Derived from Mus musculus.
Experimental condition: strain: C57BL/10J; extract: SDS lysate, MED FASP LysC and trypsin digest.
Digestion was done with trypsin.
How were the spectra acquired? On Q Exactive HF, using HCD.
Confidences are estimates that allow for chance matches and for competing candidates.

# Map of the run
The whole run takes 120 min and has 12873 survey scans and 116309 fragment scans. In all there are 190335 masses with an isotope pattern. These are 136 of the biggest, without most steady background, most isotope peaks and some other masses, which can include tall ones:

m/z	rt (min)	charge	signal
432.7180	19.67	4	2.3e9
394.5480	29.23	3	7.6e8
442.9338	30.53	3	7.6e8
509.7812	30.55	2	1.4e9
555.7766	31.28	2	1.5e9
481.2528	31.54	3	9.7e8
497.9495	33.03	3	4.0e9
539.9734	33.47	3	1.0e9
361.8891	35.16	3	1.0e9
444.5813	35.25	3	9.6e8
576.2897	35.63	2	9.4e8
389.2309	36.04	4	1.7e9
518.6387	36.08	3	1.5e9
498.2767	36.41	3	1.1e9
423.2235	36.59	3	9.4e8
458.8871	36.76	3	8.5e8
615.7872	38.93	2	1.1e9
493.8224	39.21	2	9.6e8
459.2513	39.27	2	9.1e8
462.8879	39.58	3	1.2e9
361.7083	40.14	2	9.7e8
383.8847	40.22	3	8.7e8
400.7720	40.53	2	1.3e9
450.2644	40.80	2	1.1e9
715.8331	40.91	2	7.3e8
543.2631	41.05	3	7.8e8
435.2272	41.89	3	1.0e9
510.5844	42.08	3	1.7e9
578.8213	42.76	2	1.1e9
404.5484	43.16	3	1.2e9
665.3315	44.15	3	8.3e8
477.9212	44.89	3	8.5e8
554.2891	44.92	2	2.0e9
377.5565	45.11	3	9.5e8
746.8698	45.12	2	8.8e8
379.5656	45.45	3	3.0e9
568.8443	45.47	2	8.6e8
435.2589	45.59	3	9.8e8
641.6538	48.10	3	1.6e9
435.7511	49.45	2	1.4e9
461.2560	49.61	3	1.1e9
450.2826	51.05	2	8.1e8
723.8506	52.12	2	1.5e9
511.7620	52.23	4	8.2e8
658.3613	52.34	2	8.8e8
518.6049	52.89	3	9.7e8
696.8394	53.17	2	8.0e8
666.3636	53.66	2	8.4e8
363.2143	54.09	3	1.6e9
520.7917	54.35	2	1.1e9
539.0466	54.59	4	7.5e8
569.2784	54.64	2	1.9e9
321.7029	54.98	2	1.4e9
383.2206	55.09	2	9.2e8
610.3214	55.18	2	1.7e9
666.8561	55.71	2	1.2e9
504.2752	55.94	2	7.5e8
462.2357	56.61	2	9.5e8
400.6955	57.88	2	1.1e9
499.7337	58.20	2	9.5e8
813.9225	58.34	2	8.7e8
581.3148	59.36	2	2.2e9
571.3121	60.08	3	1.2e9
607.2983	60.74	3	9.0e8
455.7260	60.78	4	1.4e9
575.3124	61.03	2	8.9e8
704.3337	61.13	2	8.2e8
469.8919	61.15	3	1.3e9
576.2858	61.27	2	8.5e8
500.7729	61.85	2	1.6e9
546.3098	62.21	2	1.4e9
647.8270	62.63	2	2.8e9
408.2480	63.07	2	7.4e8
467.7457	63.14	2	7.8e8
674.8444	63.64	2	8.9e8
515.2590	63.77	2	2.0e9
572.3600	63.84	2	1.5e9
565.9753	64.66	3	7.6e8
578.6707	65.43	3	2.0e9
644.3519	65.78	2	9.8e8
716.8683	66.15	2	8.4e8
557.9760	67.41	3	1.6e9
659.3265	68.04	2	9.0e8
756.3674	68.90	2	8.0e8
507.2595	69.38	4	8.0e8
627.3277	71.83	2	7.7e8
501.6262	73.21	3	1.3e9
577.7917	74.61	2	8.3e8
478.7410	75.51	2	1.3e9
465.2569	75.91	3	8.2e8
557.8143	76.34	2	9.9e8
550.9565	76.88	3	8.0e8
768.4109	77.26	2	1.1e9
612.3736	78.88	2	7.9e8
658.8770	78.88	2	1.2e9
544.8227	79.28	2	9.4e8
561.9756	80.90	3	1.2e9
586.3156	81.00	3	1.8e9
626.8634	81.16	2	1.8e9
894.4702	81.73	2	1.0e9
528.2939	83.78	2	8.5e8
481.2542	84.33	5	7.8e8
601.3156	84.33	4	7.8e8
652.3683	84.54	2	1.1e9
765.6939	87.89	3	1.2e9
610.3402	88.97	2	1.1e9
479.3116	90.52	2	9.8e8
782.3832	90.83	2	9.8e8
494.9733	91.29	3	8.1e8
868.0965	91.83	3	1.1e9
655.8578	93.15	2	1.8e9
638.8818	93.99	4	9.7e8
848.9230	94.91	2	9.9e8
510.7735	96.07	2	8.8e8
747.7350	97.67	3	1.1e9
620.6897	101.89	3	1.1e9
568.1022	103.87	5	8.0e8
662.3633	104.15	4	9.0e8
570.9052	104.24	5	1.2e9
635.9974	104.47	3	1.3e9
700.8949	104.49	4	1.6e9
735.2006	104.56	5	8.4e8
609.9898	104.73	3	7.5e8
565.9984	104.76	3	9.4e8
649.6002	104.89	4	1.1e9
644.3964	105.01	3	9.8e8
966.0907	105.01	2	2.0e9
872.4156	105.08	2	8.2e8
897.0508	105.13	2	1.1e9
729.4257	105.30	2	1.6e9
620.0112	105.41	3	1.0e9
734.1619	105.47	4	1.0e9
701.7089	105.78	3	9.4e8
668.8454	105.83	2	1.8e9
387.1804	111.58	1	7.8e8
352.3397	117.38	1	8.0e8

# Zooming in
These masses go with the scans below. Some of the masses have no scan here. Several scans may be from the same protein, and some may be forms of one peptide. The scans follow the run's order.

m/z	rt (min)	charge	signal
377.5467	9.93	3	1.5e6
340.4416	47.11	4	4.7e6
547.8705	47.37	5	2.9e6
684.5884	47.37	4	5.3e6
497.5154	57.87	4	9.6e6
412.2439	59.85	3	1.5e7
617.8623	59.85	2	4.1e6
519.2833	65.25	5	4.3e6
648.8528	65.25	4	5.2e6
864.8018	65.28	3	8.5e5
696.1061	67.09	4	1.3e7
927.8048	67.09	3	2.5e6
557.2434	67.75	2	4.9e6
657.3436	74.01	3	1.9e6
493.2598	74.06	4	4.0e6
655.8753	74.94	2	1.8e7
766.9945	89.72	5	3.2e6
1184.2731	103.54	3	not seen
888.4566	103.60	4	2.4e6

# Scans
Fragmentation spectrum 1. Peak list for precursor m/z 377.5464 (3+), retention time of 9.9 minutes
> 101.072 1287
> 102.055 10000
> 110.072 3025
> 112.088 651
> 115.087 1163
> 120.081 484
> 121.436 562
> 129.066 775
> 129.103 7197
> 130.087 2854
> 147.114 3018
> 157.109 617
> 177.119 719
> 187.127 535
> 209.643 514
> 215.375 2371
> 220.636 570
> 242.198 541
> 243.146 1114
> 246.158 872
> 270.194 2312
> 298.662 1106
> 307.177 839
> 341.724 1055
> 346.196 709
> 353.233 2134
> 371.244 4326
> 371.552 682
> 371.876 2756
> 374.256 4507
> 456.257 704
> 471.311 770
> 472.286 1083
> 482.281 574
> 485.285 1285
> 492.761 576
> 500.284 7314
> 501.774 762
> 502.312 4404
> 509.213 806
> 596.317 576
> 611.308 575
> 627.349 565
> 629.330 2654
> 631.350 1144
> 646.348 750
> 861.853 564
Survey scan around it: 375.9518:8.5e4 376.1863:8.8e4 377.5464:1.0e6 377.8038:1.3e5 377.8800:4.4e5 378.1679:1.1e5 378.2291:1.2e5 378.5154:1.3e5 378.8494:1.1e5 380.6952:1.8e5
Marked peaks:
* 101.07 = imm Q
* 102.06 = imm E
* 112.09 = imm R-NH3
* 129.10 = y1-H2O+
* 130.09 = y1-NH3+
* 147.11 = y1+
* 177.12 = b3-H2O++
* 242.20 = a2+
* 243.15 = y4-NH3++
* 270.19 = b2+
* 307.18 = y5-H2O++
* 353.23 = b3-H2O+
* 371.24 = b3+
* 371.55 = precursor-H2O+++
* 371.88 = precursor-NH3+++
* 374.26 = y3+
* 482.28 = b4-H2O+
* 485.29 = y4-NH3+
* 492.76 = b8++
* 500.28 = b4+
* 502.31 = y4+
* 611.31 = b5-H2O+
* 629.33 = b5+
* 631.35 = y5+
Best candidate: RITEEQARK
Estimated confidence: 45%
Could also be: RLTEEQARK (confidence 45%)

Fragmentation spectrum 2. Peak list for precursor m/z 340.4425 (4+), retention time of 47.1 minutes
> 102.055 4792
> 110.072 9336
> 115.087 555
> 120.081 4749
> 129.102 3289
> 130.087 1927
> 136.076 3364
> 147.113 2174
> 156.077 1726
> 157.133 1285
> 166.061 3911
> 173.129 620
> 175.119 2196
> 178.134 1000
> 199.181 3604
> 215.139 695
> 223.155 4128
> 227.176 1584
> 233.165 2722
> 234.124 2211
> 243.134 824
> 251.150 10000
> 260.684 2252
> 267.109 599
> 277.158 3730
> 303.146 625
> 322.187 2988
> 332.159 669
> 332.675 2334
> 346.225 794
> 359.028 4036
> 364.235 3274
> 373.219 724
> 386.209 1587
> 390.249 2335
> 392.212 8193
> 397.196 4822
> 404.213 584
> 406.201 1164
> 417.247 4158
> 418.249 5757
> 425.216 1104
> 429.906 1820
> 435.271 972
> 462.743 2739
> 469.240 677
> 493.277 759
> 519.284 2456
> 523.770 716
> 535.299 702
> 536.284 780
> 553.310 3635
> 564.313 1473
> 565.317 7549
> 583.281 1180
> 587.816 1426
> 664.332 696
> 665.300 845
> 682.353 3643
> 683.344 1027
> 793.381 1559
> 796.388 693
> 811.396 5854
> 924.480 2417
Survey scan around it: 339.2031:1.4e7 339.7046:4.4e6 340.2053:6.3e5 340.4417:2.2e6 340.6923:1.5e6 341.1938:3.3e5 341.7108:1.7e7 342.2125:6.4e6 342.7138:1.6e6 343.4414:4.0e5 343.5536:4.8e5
Marked peaks:
* 102.06 = imm E
* 110.07 = imm H
* 129.10 = y1-H2O+
* 130.09 = y1-NH3+
* 136.08 = imm Y
* 147.11 = y1+
* 157.13 = a2+
* 199.18 = LL-CO internal
* 215.14 = LE-CO internal
* 223.16 = LH-CO internal
* 227.18 = LL internal
* 243.13 = LE internal
* 251.15 = LH internal
* 277.16 = y4++
* 322.19 = b3+
* 332.68 = y5-H2O++
* 364.24 = LHL internal
* 373.22 = y3-NH3+
* 390.25 = y3+
* 392.21 = y9+++
* 397.20 = y6-H2O++
* 406.20 = y6++
* 429.91 = y10+++
* 435.27 = b4+
* 462.74 = y7++
* 493.28 = HLLE internal
* 519.28 = y8++
* 535.30 = y4-H2O+
* 536.28 = y4-NH3+
* 553.31 = y4+
* 587.82 = y9++
* 682.35 = y5+
* 793.38 = y6-H2O+
* 811.40 = y6+
* 924.48 = y7+
Best candidate: ALHLLEEYRSK
Estimated confidence: 99%

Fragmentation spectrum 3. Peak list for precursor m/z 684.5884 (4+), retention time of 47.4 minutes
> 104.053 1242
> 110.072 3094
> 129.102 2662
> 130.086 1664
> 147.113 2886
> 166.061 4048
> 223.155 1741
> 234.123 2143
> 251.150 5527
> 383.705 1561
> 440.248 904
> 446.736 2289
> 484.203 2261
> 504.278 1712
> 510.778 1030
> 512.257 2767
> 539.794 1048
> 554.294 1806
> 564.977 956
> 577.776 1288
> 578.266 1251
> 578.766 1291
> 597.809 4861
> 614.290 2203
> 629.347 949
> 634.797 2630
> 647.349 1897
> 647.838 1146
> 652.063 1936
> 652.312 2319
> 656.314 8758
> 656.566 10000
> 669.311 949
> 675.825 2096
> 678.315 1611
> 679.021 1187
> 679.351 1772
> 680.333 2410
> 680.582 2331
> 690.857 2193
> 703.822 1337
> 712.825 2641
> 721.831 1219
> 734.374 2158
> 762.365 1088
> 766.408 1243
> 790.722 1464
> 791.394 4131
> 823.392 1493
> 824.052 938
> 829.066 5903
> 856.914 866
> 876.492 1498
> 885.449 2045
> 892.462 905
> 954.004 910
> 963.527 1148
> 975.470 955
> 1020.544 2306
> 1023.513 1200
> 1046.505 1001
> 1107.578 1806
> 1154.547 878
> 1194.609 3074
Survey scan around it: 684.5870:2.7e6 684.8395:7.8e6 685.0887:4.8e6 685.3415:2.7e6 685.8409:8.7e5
Marked peaks:
* 104.05 = imm M
* 110.07 = imm H
* 129.10 = y1-H2O+
* 130.09 = y1-NH3+
* 147.11 = y1+
* 223.16 = a2+
* 251.15 = b2+
* 446.74 = b7++
* 510.78 = y10++
* 512.26 = b8++
* 554.29 = y11++
* 577.78 = b9++
* 597.81 = y12++
* 634.80 = b10++
* 647.35 = y13++
* 656.31 = y24++++
* 656.57 = y24++++ 13C
* 669.31 = b11-H2O++
* 678.32 = b11++
* 680.33 = precursor-NH3++++
* 680.58 = precursor-NH3++++ 13C
* 690.86 = y14++
* 712.83 = b12-H2O++
* 721.83 = b12++
* 734.37 = y15++
* 762.37 = b13-H2O++
* 790.72 = y22+++
* 791.39 = y16++
* 829.07 = y23+++
* 856.91 = y17++
* 876.49 = y8+
* 892.46 = b7+
* 963.53 = y9+
* 1020.54 = y10+
* 1023.51 = b8+
* 1107.58 = y11+
* 1154.55 = b9+
* 1194.61 = y12+
Best candidate: IHDLREQMMNSSVSSGSGSLRTSQK
Estimated confidence: 99%

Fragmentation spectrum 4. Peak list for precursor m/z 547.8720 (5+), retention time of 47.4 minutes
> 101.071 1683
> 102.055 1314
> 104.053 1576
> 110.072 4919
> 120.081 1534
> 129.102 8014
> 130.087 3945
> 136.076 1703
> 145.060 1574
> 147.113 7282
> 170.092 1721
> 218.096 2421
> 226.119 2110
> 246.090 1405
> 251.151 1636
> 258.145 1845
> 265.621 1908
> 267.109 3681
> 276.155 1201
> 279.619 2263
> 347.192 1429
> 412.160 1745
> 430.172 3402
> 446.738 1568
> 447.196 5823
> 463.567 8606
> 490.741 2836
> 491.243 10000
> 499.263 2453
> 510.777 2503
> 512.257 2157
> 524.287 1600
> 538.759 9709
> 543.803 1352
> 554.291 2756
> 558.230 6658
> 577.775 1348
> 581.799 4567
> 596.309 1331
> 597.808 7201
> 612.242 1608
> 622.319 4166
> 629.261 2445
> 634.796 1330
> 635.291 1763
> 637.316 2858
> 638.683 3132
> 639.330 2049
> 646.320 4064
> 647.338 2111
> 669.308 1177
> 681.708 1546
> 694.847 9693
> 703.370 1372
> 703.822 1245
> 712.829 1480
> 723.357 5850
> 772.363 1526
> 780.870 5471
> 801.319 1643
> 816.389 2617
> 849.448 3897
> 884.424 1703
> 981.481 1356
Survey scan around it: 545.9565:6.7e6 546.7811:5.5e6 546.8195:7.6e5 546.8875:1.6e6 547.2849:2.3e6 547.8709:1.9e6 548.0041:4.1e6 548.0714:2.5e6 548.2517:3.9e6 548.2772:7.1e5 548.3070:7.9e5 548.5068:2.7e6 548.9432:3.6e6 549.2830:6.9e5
Same neutral mass as scan 3, in a different charge state and at about the same time. Shared peaks include that scan's b8++, b9++, b10++, y1+, y10++, y11++, y12++ and y13++.
Marked peaks:
* 101.07 = imm Q
* 102.06 = imm E
* 104.05 = imm M
* 110.07 = imm H
* 129.10 = y1-H2O+
* 130.09 = y1-NH3+
* 147.11 = y1+
* 251.15 = b2+
* 258.15 = y2-NH3+
* 446.74 = b7++
* 510.78 = y10++
* 512.26 = b8++
* 554.29 = y11++
* 577.78 = b9++
* 597.81 = y12++
* 634.80 = b10++
* 647.34 = y13++
* 669.31 = b11-H2O++
* 712.83 = b12-H2O++
Best candidate: IHDLREQMMNSSVSSGSGSLRTSQK
Estimated confidence: 90%

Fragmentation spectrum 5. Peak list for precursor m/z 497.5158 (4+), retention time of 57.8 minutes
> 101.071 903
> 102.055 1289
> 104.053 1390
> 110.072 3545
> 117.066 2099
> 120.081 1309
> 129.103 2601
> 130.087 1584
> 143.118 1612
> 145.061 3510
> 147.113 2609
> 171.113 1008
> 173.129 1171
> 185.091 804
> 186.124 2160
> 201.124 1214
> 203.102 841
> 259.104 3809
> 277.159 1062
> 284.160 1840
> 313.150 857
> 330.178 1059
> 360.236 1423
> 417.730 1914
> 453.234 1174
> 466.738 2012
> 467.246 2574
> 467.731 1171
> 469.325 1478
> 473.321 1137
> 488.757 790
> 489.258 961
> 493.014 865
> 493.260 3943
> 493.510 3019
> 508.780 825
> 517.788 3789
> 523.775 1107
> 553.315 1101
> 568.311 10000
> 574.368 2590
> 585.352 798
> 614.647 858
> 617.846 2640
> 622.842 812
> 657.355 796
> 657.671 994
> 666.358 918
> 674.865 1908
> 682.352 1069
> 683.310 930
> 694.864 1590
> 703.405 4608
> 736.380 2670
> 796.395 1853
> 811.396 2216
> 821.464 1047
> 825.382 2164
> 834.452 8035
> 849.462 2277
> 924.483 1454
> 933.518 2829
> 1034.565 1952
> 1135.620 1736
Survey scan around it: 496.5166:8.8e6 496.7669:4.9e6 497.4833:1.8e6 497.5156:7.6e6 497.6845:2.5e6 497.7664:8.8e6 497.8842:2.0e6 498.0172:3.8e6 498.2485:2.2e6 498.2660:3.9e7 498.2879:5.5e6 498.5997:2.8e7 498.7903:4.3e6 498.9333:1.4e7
Against scan 2, the neutral mass is about 628.29 Da heavier. Recurring here: scan 2's y1+, y4+, y4++, y5+, y6+ and y7+.
Marked peaks:
* 101.07 = a1+
* 102.06 = imm E
* 110.07 = imm H
* 129.10 = y1-H2O+
* 130.09 = y1-NH3+
* 147.11 = y1+
* 277.16 = y4++
* 466.74 = b8-H2O++
* 493.01 = precursor-H2O++++
* 493.26 = precursor-NH3++++
* 493.51 = precursor-NH3++++ 13C
* 523.78 = b9-NH3++
* 553.32 = y4+
* 682.35 = y5+
* 683.31 = b6-NH3+
* 796.40 = b7-NH3+
* 811.40 = y6+
* 924.48 = y7+
Best candidate: QDTQRALHLLEEYRSK
Estimated confidence: 90%
Probably co-isolated: SGNVTTVMETIGRK/3 at m/z 498.27, with b2+ 145.06, b3+ 259.10, y3+ 360.24, y4+ 473.32, y5+ 574.37, y7+ 834.45, y8+ 933.52, y9+ 1034.57, y10+ 1135.62

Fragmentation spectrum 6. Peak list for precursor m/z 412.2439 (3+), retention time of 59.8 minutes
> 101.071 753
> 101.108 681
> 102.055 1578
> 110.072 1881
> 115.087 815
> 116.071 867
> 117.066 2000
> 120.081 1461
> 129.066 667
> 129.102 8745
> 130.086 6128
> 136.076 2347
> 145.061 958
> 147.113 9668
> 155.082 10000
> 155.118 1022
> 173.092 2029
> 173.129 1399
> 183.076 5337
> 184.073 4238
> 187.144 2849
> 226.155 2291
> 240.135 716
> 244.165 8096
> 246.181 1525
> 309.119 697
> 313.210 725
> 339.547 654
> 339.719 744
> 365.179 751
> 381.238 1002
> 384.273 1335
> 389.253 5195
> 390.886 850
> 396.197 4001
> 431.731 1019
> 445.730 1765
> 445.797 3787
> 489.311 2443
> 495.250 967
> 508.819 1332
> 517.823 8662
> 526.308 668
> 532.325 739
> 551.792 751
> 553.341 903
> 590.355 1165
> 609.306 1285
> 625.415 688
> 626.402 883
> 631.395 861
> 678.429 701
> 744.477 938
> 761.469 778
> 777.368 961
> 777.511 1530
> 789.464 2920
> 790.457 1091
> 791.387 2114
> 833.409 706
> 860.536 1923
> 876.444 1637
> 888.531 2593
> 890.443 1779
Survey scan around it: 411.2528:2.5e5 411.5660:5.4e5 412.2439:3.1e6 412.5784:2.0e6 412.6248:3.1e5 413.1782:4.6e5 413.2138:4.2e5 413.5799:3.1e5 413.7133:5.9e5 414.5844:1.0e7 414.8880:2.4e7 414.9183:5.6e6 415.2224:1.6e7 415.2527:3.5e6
Marked peaks:
* 101.11 = imm K
* 102.06 = a1+
* 129.10 = y1-H2O+
* 130.09 = y1-NH3+
* 136.08 = imm Y
* 147.11 = y1+
* 173.09 = a2+
* 183.08 = b2-H2O+
* 246.18 = y2+
* 339.72 = y5++
* 389.25 = y6++
* 445.80 = y7++
* 489.31 = y8++
* 508.82 = y9-H2O++
* 517.82 = y9++
* 532.33 = VRLY internal
* 553.34 = y10++
* 678.43 = y5+
Best candidate: EAGSIVRLYVK
Estimated confidence: 99%

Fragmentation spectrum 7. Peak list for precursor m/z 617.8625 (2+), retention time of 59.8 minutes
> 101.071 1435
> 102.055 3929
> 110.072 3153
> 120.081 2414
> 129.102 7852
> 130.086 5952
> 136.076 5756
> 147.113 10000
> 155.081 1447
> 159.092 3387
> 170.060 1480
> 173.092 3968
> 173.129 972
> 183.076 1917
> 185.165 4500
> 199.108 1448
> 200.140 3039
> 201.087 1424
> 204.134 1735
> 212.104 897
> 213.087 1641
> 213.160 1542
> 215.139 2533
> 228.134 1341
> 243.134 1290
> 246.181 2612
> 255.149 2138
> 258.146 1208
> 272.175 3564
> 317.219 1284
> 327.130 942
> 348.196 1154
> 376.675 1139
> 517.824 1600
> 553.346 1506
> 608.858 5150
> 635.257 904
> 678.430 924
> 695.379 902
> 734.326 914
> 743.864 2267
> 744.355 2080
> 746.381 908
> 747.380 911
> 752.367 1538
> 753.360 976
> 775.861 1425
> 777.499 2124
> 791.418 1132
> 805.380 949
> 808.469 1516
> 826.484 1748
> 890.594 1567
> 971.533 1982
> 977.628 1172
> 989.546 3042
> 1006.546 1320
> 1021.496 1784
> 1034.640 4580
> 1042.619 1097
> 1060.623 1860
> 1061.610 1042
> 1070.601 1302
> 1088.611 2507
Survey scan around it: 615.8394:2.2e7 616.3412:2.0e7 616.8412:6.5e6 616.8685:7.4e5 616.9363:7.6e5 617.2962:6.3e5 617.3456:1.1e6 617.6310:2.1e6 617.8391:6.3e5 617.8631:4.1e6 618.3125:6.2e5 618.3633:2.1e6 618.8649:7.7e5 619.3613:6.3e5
The same neutral mass as scan 6, in a different charge state and at about the same time. Shared peaks include that scan's y1+, y2+, y5+, y9++ and y10++.
Marked peaks:
* 102.06 = a1+
* 129.10 = y1-H2O+
* 130.09 = y1-NH3+
* 136.08 = imm Y
* 147.11 = y1+
* 173.09 = a2+
* 183.08 = b2-H2O+
* 185.17 = IV-CO internal
* 201.09 = b2+
* 213.16 = IV internal
* 246.18 = y2+
* 258.15 = GSI internal
* 327.13 = b4-H2O+
* 348.20 = b7-H2O++
* 517.82 = y9++
* 553.35 = y10++
* 608.86 = precursor-H2O++
* 678.43 = y5+
* 695.38 = b7-H2O+
* 777.50 = y6+
* 808.47 = b8-H2O+
* 826.48 = b8+
* 890.59 = y7+
* 971.53 = b9-H2O+
* 977.63 = y8+
* 989.55 = b9+
* 1034.64 = y9+
* 1060.62 = a10+
* 1070.60 = b10-H2O+
* 1088.61 = b10+
Best candidate: EAGSIVRLYVK
Estimated confidence: 99%

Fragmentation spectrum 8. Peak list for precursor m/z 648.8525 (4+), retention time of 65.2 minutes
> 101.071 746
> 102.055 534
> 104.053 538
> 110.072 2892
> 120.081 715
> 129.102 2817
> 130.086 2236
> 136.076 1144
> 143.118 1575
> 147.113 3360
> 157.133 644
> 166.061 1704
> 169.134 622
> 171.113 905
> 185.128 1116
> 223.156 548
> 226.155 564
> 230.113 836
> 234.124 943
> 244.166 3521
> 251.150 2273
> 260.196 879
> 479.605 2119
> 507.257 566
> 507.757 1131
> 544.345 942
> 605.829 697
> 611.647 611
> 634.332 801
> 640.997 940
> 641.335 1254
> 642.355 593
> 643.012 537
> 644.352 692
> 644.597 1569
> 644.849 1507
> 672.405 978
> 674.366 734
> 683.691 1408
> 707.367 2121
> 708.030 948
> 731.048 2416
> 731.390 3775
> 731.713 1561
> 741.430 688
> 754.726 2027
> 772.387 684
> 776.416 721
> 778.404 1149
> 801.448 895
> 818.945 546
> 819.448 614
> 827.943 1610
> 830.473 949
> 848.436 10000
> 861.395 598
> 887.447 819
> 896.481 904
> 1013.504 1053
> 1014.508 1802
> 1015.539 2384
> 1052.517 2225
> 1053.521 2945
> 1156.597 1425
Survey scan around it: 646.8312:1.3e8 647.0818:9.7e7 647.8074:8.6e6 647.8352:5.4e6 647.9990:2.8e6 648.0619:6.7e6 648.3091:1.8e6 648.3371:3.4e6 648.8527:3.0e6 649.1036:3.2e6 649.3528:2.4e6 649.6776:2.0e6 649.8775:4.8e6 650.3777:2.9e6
Marked peaks:
* 101.07 = imm Q
* 102.06 = imm E
* 110.07 = imm H
* 129.10 = y1-H2O+
* 130.09 = y1-NH3+
* 147.11 = y1+
* 230.11 = AAS internal
* 260.20 = y2+
* 479.61 = y14+++
* 544.35 = y6+
* 641.00 = b18+++
* 641.34 = b18+++ 13C
* 642.36 = b6+
* 644.35 = precursor-H2O++++
* 644.60 = precursor-NH3++++
* 644.85 = precursor-NH3++++ 13C
* 672.41 = y7+
* 683.69 = b19+++
* 707.37 = b20+++
* 731.05 = b21+++
* 741.43 = b7+
* 754.73 = b22+++
* 776.42 = y15++
* 778.40 = b23+++
* 801.45 = y8+
* 818.95 = b16-H2O++
* 819.45 = b16-H2O++ 13C
* 827.94 = b16++
* 896.48 = b17++
* 1156.60 = b11+
Best candidate: GDRIISVNSVDLRAASHEQAAAALK
Estimated confidence: 99%

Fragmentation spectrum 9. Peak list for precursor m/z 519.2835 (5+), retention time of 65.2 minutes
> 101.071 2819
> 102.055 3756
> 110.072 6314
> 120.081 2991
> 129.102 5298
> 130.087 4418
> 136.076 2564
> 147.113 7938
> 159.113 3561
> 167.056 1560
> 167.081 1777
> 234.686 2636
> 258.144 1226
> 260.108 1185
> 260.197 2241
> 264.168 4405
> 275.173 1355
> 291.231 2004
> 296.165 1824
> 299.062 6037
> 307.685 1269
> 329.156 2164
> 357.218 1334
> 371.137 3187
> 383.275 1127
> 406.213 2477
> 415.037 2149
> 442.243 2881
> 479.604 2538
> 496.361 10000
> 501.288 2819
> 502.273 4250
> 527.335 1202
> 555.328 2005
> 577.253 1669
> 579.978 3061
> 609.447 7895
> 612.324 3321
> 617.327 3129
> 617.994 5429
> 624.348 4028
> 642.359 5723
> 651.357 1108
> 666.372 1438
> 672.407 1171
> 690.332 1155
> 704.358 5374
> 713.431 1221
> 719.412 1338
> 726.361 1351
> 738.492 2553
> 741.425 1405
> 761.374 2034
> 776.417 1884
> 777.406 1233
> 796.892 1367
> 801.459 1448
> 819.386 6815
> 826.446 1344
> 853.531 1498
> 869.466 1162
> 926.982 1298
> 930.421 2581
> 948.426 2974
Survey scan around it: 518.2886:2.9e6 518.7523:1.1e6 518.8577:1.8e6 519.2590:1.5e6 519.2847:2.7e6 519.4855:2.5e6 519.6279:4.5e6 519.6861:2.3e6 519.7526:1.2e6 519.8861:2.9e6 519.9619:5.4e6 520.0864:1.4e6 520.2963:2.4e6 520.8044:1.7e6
Same neutral mass as scan 8, at another charge and at about the same time. Recurring here: scan 8's b6+, b7+, y1+, y2+, y7+, y14+++ and y15++.
Marked peaks:
* 101.07 = imm Q
* 102.06 = imm E
* 110.07 = imm H
* 129.10 = y1-H2O+
* 130.09 = y1-NH3+
* 147.11 = y1+
* 260.20 = y2+
* 329.16 = b3+
* 442.24 = b4+
* 479.60 = y14+++
* 555.33 = b5+
* 579.98 = y17+++
* 617.99 = y18+++
* 624.35 = b6-H2O+
* 642.36 = b6+
* 672.41 = y7+
* 713.43 = a7+
* 741.43 = b7+
* 776.42 = y15++
* 869.47 = y17++
Best candidate: GDRIISVNSVDLRAASHEQAAAALK
Estimated confidence: 99%
Probably co-isolated: LRILIEDSDQNLK/3 at m/z 519.63, with b3+ 383.28, b4+ 496.36, b5+ 609.45, y5+ 617.33, y6+ 704.36, b6+ 738.49, y7+ 819.39, y8+ 948.43

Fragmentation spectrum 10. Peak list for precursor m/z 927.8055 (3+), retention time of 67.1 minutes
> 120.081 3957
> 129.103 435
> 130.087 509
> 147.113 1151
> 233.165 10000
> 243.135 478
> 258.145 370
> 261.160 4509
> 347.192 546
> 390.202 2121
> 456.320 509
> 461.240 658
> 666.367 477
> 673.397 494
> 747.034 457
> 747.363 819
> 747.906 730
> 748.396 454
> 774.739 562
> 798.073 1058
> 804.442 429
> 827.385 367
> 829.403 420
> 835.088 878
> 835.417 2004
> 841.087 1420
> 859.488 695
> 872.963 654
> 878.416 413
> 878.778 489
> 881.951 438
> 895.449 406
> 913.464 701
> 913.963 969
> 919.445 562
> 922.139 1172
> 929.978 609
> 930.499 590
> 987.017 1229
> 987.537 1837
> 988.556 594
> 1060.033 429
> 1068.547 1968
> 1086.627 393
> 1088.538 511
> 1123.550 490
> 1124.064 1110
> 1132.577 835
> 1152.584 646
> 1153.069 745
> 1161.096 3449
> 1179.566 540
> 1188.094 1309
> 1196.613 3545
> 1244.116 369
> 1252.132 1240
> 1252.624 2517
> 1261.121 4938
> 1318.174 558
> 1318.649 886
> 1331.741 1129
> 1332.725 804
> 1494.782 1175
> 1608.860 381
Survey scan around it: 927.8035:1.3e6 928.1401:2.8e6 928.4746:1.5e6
Marked peaks:
* 120.08 = imm F
* 129.10 = y1-H2O+
* 130.09 = y1-NH3+
* 147.11 = y1+
* 233.17 = a2+
* 243.14 = IE internal
* 258.15 = y2-H2O+
* 261.16 = b2+
* 347.19 = y3+
* 390.20 = b3+
* 461.24 = b4+
* 666.37 = y13++
* 673.40 = y6+
* 747.91 = y14++
* 798.07 = y22+++
* 804.44 = y15++
* 841.09 = y23+++
* 859.49 = y8+
* 872.96 = y16++
* 878.78 = y24+++
* 922.14 = precursor-NH3+++
* 929.98 = y17++
* 987.02 = y18++
* 1060.03 = y19-NH3++
* 1068.55 = y19++
* 1086.63 = y10+
* 1123.55 = y20-H2O++
* 1124.06 = b20-H2O++
* 1132.58 = y20++
* 1152.58 = y21-NH3++
* 1161.10 = y21++
* 1188.09 = y22-NH3++
* 1196.61 = y22++
* 1252.13 = y23-H2O++
* 1252.62 = y23-NH3++
* 1261.12 = y23++
* 1318.17 = b24++
* 1331.74 = y13+
* 1494.78 = y14+
Best candidate: FIEAGQYNNHLYGTSVQSVRAVAEK
Estimated confidence: 99%

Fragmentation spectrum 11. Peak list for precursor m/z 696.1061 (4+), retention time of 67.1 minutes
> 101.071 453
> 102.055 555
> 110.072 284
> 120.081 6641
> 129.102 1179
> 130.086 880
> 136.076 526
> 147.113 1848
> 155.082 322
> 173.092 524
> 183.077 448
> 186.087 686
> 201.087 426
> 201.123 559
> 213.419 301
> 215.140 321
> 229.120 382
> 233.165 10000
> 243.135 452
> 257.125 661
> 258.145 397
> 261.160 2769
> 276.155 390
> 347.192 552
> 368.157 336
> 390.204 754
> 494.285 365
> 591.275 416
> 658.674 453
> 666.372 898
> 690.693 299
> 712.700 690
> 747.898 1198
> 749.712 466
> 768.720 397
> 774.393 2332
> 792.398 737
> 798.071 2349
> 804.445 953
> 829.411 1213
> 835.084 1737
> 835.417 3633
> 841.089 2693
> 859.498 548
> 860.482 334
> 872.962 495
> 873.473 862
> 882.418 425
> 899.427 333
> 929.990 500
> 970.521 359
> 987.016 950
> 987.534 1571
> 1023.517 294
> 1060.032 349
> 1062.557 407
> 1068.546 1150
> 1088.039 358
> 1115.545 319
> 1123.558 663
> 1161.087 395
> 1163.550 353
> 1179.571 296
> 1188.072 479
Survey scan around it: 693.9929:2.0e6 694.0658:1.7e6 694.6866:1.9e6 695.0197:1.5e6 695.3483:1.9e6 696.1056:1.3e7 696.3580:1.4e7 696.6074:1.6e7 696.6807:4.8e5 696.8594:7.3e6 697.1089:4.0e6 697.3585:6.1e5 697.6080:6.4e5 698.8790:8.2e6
Same neutral mass as scan 10, in a different charge state and at about the same time. Recurring here: that scan's y15++, y16++, y17++, y18++, y19++, y21++, y22+++ and y23+++.
Marked peaks:
* 101.07 = imm Q
* 102.06 = imm E
* 110.07 = imm H
* 120.08 = imm F
* 129.10 = y1-H2O+
* 130.09 = y1-NH3+
* 136.08 = imm Y
* 147.11 = y1+
* 173.09 = EA-CO internal
* 183.08 = EA-H2O internal
* 186.09 = GQ internal
* 201.09 = EA internal
* 215.14 = IE-CO internal
* 233.17 = a2+
* 243.14 = IE internal
* 257.13 = AGQ internal
* 258.15 = y2-H2O+
* 261.16 = b2+
* 276.16 = y2+
* 347.19 = y3+
* 390.20 = b3+
* 494.29 = y9++
* 666.37 = y13++
* 712.70 = y19+++
* 747.90 = y14++
* 774.39 = y21+++
* 798.07 = y22+++
* 804.45 = y15++
* 841.09 = y23+++
* 859.50 = y8+
* 872.96 = y16++
* 929.99 = y17++
* 970.52 = y9-NH3+
* 987.02 = y18++
* 1060.03 = y19-NH3++
* 1068.55 = y19++
* 1123.56 = y20-H2O++
* 1161.09 = y21++
Best candidate: FIEAGQYNNHLYGTSVQSVRAVAEK
Estimated confidence: 99%

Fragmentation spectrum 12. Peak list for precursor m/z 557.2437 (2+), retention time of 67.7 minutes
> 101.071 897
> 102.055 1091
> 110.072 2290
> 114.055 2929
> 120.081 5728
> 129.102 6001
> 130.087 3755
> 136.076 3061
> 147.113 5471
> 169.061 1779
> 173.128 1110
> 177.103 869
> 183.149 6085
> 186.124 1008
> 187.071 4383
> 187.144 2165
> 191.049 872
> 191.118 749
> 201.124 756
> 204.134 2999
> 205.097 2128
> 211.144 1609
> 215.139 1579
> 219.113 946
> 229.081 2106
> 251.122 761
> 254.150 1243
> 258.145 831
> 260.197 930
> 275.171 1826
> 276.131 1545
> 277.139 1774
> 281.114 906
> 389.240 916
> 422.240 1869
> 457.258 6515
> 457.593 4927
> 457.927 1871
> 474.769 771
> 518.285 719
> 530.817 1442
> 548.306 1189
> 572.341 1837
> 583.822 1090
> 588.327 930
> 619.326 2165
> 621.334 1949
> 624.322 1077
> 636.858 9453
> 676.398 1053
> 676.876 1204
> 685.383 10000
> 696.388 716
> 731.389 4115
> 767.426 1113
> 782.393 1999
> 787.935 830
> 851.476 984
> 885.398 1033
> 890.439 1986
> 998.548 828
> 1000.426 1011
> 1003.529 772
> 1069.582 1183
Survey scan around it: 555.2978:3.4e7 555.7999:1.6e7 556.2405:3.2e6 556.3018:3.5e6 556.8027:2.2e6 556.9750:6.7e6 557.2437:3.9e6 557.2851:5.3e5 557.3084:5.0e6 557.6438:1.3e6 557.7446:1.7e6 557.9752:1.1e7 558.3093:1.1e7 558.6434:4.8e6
Marked peaks:
* 102.06 = imm E
* 114.06 = b1+
* 129.10 = y1-H2O+
* 130.09 = y1-NH3+
* 136.08 = imm Y
* 147.11 = y1+
* 229.08 = b2+
* 258.15 = y2-H2O+
* 389.24 = y3+
* 518.29 = y4+
* 619.33 = y5+
* 782.39 = y6+
* 885.40 = y7+
* 1000.43 = y8+
Best candidate: (+42.01)-ADCYTELEK
Estimated confidence: 99%

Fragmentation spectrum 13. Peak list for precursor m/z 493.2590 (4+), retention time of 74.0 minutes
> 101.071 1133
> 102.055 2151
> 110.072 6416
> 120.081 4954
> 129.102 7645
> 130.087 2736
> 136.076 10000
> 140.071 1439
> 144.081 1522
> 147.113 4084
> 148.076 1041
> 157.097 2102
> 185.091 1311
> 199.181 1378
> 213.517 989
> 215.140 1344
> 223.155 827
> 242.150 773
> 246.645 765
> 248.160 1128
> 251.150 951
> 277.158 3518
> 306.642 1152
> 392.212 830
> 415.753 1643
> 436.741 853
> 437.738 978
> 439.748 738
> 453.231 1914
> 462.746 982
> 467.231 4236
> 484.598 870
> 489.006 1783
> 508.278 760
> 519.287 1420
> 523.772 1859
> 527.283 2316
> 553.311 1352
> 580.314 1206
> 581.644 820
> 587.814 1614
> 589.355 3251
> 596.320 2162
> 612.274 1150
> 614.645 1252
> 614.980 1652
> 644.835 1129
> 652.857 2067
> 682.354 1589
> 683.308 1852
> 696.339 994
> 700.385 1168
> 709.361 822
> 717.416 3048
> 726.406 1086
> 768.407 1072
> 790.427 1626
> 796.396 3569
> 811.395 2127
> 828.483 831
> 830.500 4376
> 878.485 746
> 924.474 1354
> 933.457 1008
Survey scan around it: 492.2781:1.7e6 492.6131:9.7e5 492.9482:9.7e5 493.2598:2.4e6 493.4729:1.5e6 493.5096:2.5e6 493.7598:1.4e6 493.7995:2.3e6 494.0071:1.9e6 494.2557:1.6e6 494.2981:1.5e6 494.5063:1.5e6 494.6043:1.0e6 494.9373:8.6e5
Relative to scan 5, this peptide measures about 17.03 Da lighter. The peaks in common include scan 5's y1+, y4+, y4++, y5+, y6+ and y7+.
Marked peaks:
* 101.07 = imm Q
* 102.06 = imm E
* 110.07 = imm H
* 129.10 = y1-H2O+
* 130.09 = y1-NH3+
* 136.08 = imm Y
* 147.11 = y1+
* 223.16 = LH-CO internal
* 251.15 = LH internal
* 277.16 = y4++
* 306.64 = b5++
* 392.21 = y9+++
* 436.74 = y14++++
* 462.75 = y7++
* 467.23 = b8++
* 489.01 = precursor-NH3++++
* 519.29 = y8++
* 523.77 = b9++
* 553.31 = y4+
* 580.31 = b10++
* 587.81 = y9++
* 612.27 = b5+
* 644.84 = b11++
* 682.35 = y5+
* 683.31 = b6+
* 709.36 = b12++
* 796.40 = b7+
* 811.40 = y6+
* 924.47 = y7+
* 933.46 = b8+
Best candidate: (-17.03)-QDTQRALHLLEEYRSK
Estimated confidence: 99%

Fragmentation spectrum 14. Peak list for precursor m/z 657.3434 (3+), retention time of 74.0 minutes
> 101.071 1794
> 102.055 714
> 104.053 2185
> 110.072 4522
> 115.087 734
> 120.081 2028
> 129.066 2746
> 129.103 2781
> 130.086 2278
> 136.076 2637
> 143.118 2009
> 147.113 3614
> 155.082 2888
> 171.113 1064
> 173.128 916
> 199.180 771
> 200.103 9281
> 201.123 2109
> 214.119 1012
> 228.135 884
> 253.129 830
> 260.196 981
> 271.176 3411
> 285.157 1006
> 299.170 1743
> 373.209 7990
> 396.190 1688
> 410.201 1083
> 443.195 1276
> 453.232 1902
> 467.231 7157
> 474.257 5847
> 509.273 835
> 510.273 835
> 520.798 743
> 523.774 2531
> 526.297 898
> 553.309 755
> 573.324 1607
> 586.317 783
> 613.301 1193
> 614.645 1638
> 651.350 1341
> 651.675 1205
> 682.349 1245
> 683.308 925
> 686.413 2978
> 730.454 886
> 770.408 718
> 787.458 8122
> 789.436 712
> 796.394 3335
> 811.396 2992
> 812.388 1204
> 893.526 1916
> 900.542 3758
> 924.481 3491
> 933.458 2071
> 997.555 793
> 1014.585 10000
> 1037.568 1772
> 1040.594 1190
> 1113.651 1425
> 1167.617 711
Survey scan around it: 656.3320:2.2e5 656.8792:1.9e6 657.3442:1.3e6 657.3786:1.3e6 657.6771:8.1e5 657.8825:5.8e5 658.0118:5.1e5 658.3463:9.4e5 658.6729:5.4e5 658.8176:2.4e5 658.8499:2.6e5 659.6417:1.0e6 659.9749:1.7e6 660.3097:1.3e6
Same neutral mass as scan 13, in a different charge state and at about the same time. Shared peaks include scan 13's b8+, b8++, b9++, y1+, y4+, y5+, y6+ and y7+.
Marked peaks:
* 101.07 = imm Q
* 102.06 = imm E
* 110.07 = imm H
* 129.10 = y1-H2O+
* 130.09 = y1-NH3+
* 136.08 = imm Y
* 147.11 = y1+
* 467.23 = b8++
* 523.77 = b9++
* 553.31 = y4+
* 682.35 = y5+
* 683.31 = b6+
* 796.39 = b7+
* 811.40 = y6+
* 924.48 = y7+
* 933.46 = b8+
* 1037.57 = y8+
Best candidate: (-17.03)-QDTQRALHLLEEYRSK
Estimated confidence: 99%
Probably co-isolated: GAAVNLTLVTPEK/2 at m/z 656.88, with b2+ 129.07, b3+ 200.10, b4+ 299.17, y3+ 373.21, y4+ 474.26, b6+ 526.30, y5+ 573.32, y6+ 686.41, y7+ 787.46, y8+ 900.54, y9+ 1014.59, y10+ 1113.65

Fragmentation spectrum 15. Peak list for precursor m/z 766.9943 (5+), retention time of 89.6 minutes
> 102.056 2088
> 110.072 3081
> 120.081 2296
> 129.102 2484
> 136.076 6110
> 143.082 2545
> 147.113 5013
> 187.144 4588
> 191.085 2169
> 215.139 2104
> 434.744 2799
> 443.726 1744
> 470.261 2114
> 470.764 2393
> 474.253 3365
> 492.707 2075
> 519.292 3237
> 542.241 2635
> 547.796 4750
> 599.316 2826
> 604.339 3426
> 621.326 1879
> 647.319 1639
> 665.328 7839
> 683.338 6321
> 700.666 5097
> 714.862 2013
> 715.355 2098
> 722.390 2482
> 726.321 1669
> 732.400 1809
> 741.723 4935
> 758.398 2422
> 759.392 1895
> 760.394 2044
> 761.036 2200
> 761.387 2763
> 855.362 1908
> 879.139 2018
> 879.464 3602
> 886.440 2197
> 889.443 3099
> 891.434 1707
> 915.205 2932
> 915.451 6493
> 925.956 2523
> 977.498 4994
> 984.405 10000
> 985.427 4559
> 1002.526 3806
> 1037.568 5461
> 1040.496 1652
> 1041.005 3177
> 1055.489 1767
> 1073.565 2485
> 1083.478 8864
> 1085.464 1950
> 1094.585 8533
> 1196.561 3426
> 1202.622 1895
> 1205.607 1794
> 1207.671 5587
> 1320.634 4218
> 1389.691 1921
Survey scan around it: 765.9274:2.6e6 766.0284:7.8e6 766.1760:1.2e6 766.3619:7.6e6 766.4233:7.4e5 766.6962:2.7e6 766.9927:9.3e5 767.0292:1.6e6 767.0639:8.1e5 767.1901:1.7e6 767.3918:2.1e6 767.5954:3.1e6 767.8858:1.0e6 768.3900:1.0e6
Marked peaks:
* 102.06 = imm E
* 110.07 = imm H
* 129.10 = y1-H2O+
* 136.08 = imm Y
* 147.11 = y1+
* 470.76 = y8++
* 492.71 = b7++
* 519.29 = y9++
* 542.24 = b8++
* 547.80 = y10++
* 599.32 = y5+
* 604.34 = y11++
* 726.32 = b5+
* 855.36 = b6+
* 879.14 = y24+++
* 984.41 = b7+
* 1037.57 = y9+
* 1055.49 = a8+
* 1083.48 = b8+
* 1094.59 = y10+
* 1196.56 = b9+
* 1207.67 = y11+
Best candidate: YRYQDEEVLPPEHISPQVTNEVLGPELVHVSEK
Estimated confidence: 90%

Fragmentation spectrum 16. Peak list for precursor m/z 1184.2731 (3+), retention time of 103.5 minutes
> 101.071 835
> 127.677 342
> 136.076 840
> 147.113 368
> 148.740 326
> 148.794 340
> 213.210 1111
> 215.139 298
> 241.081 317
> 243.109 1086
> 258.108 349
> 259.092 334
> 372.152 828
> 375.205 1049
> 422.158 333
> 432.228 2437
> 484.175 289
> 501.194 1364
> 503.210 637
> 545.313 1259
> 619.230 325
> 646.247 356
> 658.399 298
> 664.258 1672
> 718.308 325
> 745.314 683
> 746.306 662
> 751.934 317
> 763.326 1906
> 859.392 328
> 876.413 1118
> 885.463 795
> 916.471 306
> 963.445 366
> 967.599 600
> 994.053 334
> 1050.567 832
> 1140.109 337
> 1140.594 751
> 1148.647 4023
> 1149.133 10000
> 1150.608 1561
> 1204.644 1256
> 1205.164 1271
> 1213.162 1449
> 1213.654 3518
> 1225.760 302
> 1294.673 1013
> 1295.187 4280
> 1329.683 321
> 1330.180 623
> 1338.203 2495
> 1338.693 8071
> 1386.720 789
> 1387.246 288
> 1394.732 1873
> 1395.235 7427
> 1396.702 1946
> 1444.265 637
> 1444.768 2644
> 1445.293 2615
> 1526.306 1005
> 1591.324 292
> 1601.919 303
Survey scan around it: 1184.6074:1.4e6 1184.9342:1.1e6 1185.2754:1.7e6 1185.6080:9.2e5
Marked peaks:
* 101.07 = imm Q
* 136.08 = imm Y
* 147.11 = y1+
* 243.11 = b3+
* 372.15 = b4+
* 375.21 = y3+
* 422.16 = EEY internal
* 432.23 = y4+
* 484.18 = b5-NH3+
* 501.19 = b5+
* 545.31 = y5+
* 646.25 = b6-H2O+
* 658.40 = y6+
* 664.26 = b6+
* 745.31 = b7-H2O+
* 746.31 = b7-NH3+
* 763.33 = b7+
* 859.39 = b8-NH3+
* 876.41 = b8+
* 963.45 = b9+
* 967.60 = y9+
* 1050.57 = y18++
* 1140.11 = y20-NH3++
* 1204.64 = y21-NH3++
* 1213.16 = y21++
* 1213.65 = y21++ 13C
* 1294.67 = y22++
* 1329.68 = y23-NH3++
* 1330.18 = y23-NH3++ 13C
* 1338.20 = y23++
* 1394.73 = y24++
* 1444.27 = y25++
Best candidate: GGQEEYVLSYEPVNQQEVNYTRPVIILGPMK
Estimated confidence: 99%

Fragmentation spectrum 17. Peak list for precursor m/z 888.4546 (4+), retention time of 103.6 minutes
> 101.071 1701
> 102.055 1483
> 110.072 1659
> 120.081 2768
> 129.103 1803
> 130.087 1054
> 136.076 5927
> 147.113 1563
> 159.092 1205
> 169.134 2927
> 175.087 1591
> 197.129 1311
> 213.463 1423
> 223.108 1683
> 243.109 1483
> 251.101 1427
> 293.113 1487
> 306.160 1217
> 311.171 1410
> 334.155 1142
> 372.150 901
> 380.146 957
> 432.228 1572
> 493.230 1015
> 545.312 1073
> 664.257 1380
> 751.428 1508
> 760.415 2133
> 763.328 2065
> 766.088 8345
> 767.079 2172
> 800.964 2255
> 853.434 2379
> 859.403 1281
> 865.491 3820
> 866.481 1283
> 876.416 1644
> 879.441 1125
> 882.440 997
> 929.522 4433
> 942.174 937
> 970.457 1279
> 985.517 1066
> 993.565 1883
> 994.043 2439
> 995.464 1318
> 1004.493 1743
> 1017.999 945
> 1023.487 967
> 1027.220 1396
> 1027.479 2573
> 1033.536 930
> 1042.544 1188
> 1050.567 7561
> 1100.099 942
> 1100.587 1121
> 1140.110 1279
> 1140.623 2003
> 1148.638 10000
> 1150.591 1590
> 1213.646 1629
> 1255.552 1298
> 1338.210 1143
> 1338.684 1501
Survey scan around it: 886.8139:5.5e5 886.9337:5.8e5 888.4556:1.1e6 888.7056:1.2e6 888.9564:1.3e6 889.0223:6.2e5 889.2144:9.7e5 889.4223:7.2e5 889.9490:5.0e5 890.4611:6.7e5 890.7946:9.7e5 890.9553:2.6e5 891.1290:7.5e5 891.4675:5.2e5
Same neutral mass as scan 16, at another charge and at about the same time. The peaks in common include scan 16's b6+, b7+, b8+, y1+, y4+, y5+, y18++ and y23++.
Marked peaks:
* 101.07 = imm Q
* 102.06 = imm E
* 129.10 = y1-H2O+
* 130.09 = y1-NH3+
* 136.08 = imm Y
* 147.11 = y1+
* 169.13 = PV-CO internal
* 197.13 = PV internal
* 223.11 = SY-CO internal
* 243.11 = b3+
* 251.10 = SY internal
* 293.11 = EY internal
* 311.17 = PVN internal
* 372.15 = b4+
* 380.15 = SYE internal
* 432.23 = y4+
* 493.23 = LSYE internal
* 545.31 = y5+
* 664.26 = b6+
* 751.43 = y13++
* 763.33 = b7+
* 766.09 = y20+++
* 800.96 = y14++
* 865.49 = y15++
* 876.42 = b8+
* 929.52 = y16++
* 993.57 = y17++
* 1050.57 = y18++
* 1100.10 = y19++
* 1140.11 = y20-NH3++
* 1148.64 = y20++
* 1255.55 = b11+
* 1338.21 = y23++
Best candidate: GGQEEYVLSYEPVNQQEVNYTRPVIILGPMK
Estimated confidence: 99%

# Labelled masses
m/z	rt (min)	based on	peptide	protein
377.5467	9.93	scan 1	RITEEQARK (I or L uncertain)	Dlg1 (or a close relative)
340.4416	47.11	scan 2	ALHLLEEYRSK	Dlg1
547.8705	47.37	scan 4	IHDLREQMMNSSVSSGSGSLRTSQK	Dlg1
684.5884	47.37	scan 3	IHDLREQMMNSSVSSGSGSLRTSQK	Dlg1
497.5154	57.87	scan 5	QDTQRALHLLEEYRSK	Dlg1
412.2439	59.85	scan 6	EAGSIVRLYVK	Dlg1
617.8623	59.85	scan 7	EAGSIVRLYVK	Dlg1
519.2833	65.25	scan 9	GDRIISVNSVDLRAASHEQAAAALK	Dlg1
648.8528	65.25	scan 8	GDRIISVNSVDLRAASHEQAAAALK	Dlg1
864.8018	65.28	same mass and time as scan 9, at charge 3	GDRIISVNSVDLRAASHEQAAAALK	Dlg1
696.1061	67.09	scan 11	FIEAGQYNNHLYGTSVQSVRAVAEK	Dlg1
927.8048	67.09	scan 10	FIEAGQYNNHLYGTSVQSVRAVAEK	Dlg1
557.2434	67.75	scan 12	(+42.01)-ADCYTELEK	S100a16
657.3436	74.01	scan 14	(-17.03)-QDTQRALHLLEEYRSK	Dlg1
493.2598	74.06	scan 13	(-17.03)-QDTQRALHLLEEYRSK	Dlg1
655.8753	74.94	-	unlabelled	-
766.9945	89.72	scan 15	YRYQDEEVLPPEHISPQVTNEVLGPELVHVSEK	Dlg1
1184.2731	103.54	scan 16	GGQEEYVLSYEPVNQQEVNYTRPVIILGPMK	a variant or close relative of Dlg1
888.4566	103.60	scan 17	GGQEEYVLSYEPVNQQEVNYTRPVIILGPMK	a variant or close relative of Dlg1

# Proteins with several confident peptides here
- Scans 1, 2, 3, 4, 5, 6, 7, 8, 9, 10, 11, 13, 14, 15, 16 and 17: 9 peptides of Disks large homolog 1 (Dlg1, Q811D0) or of its close relatives.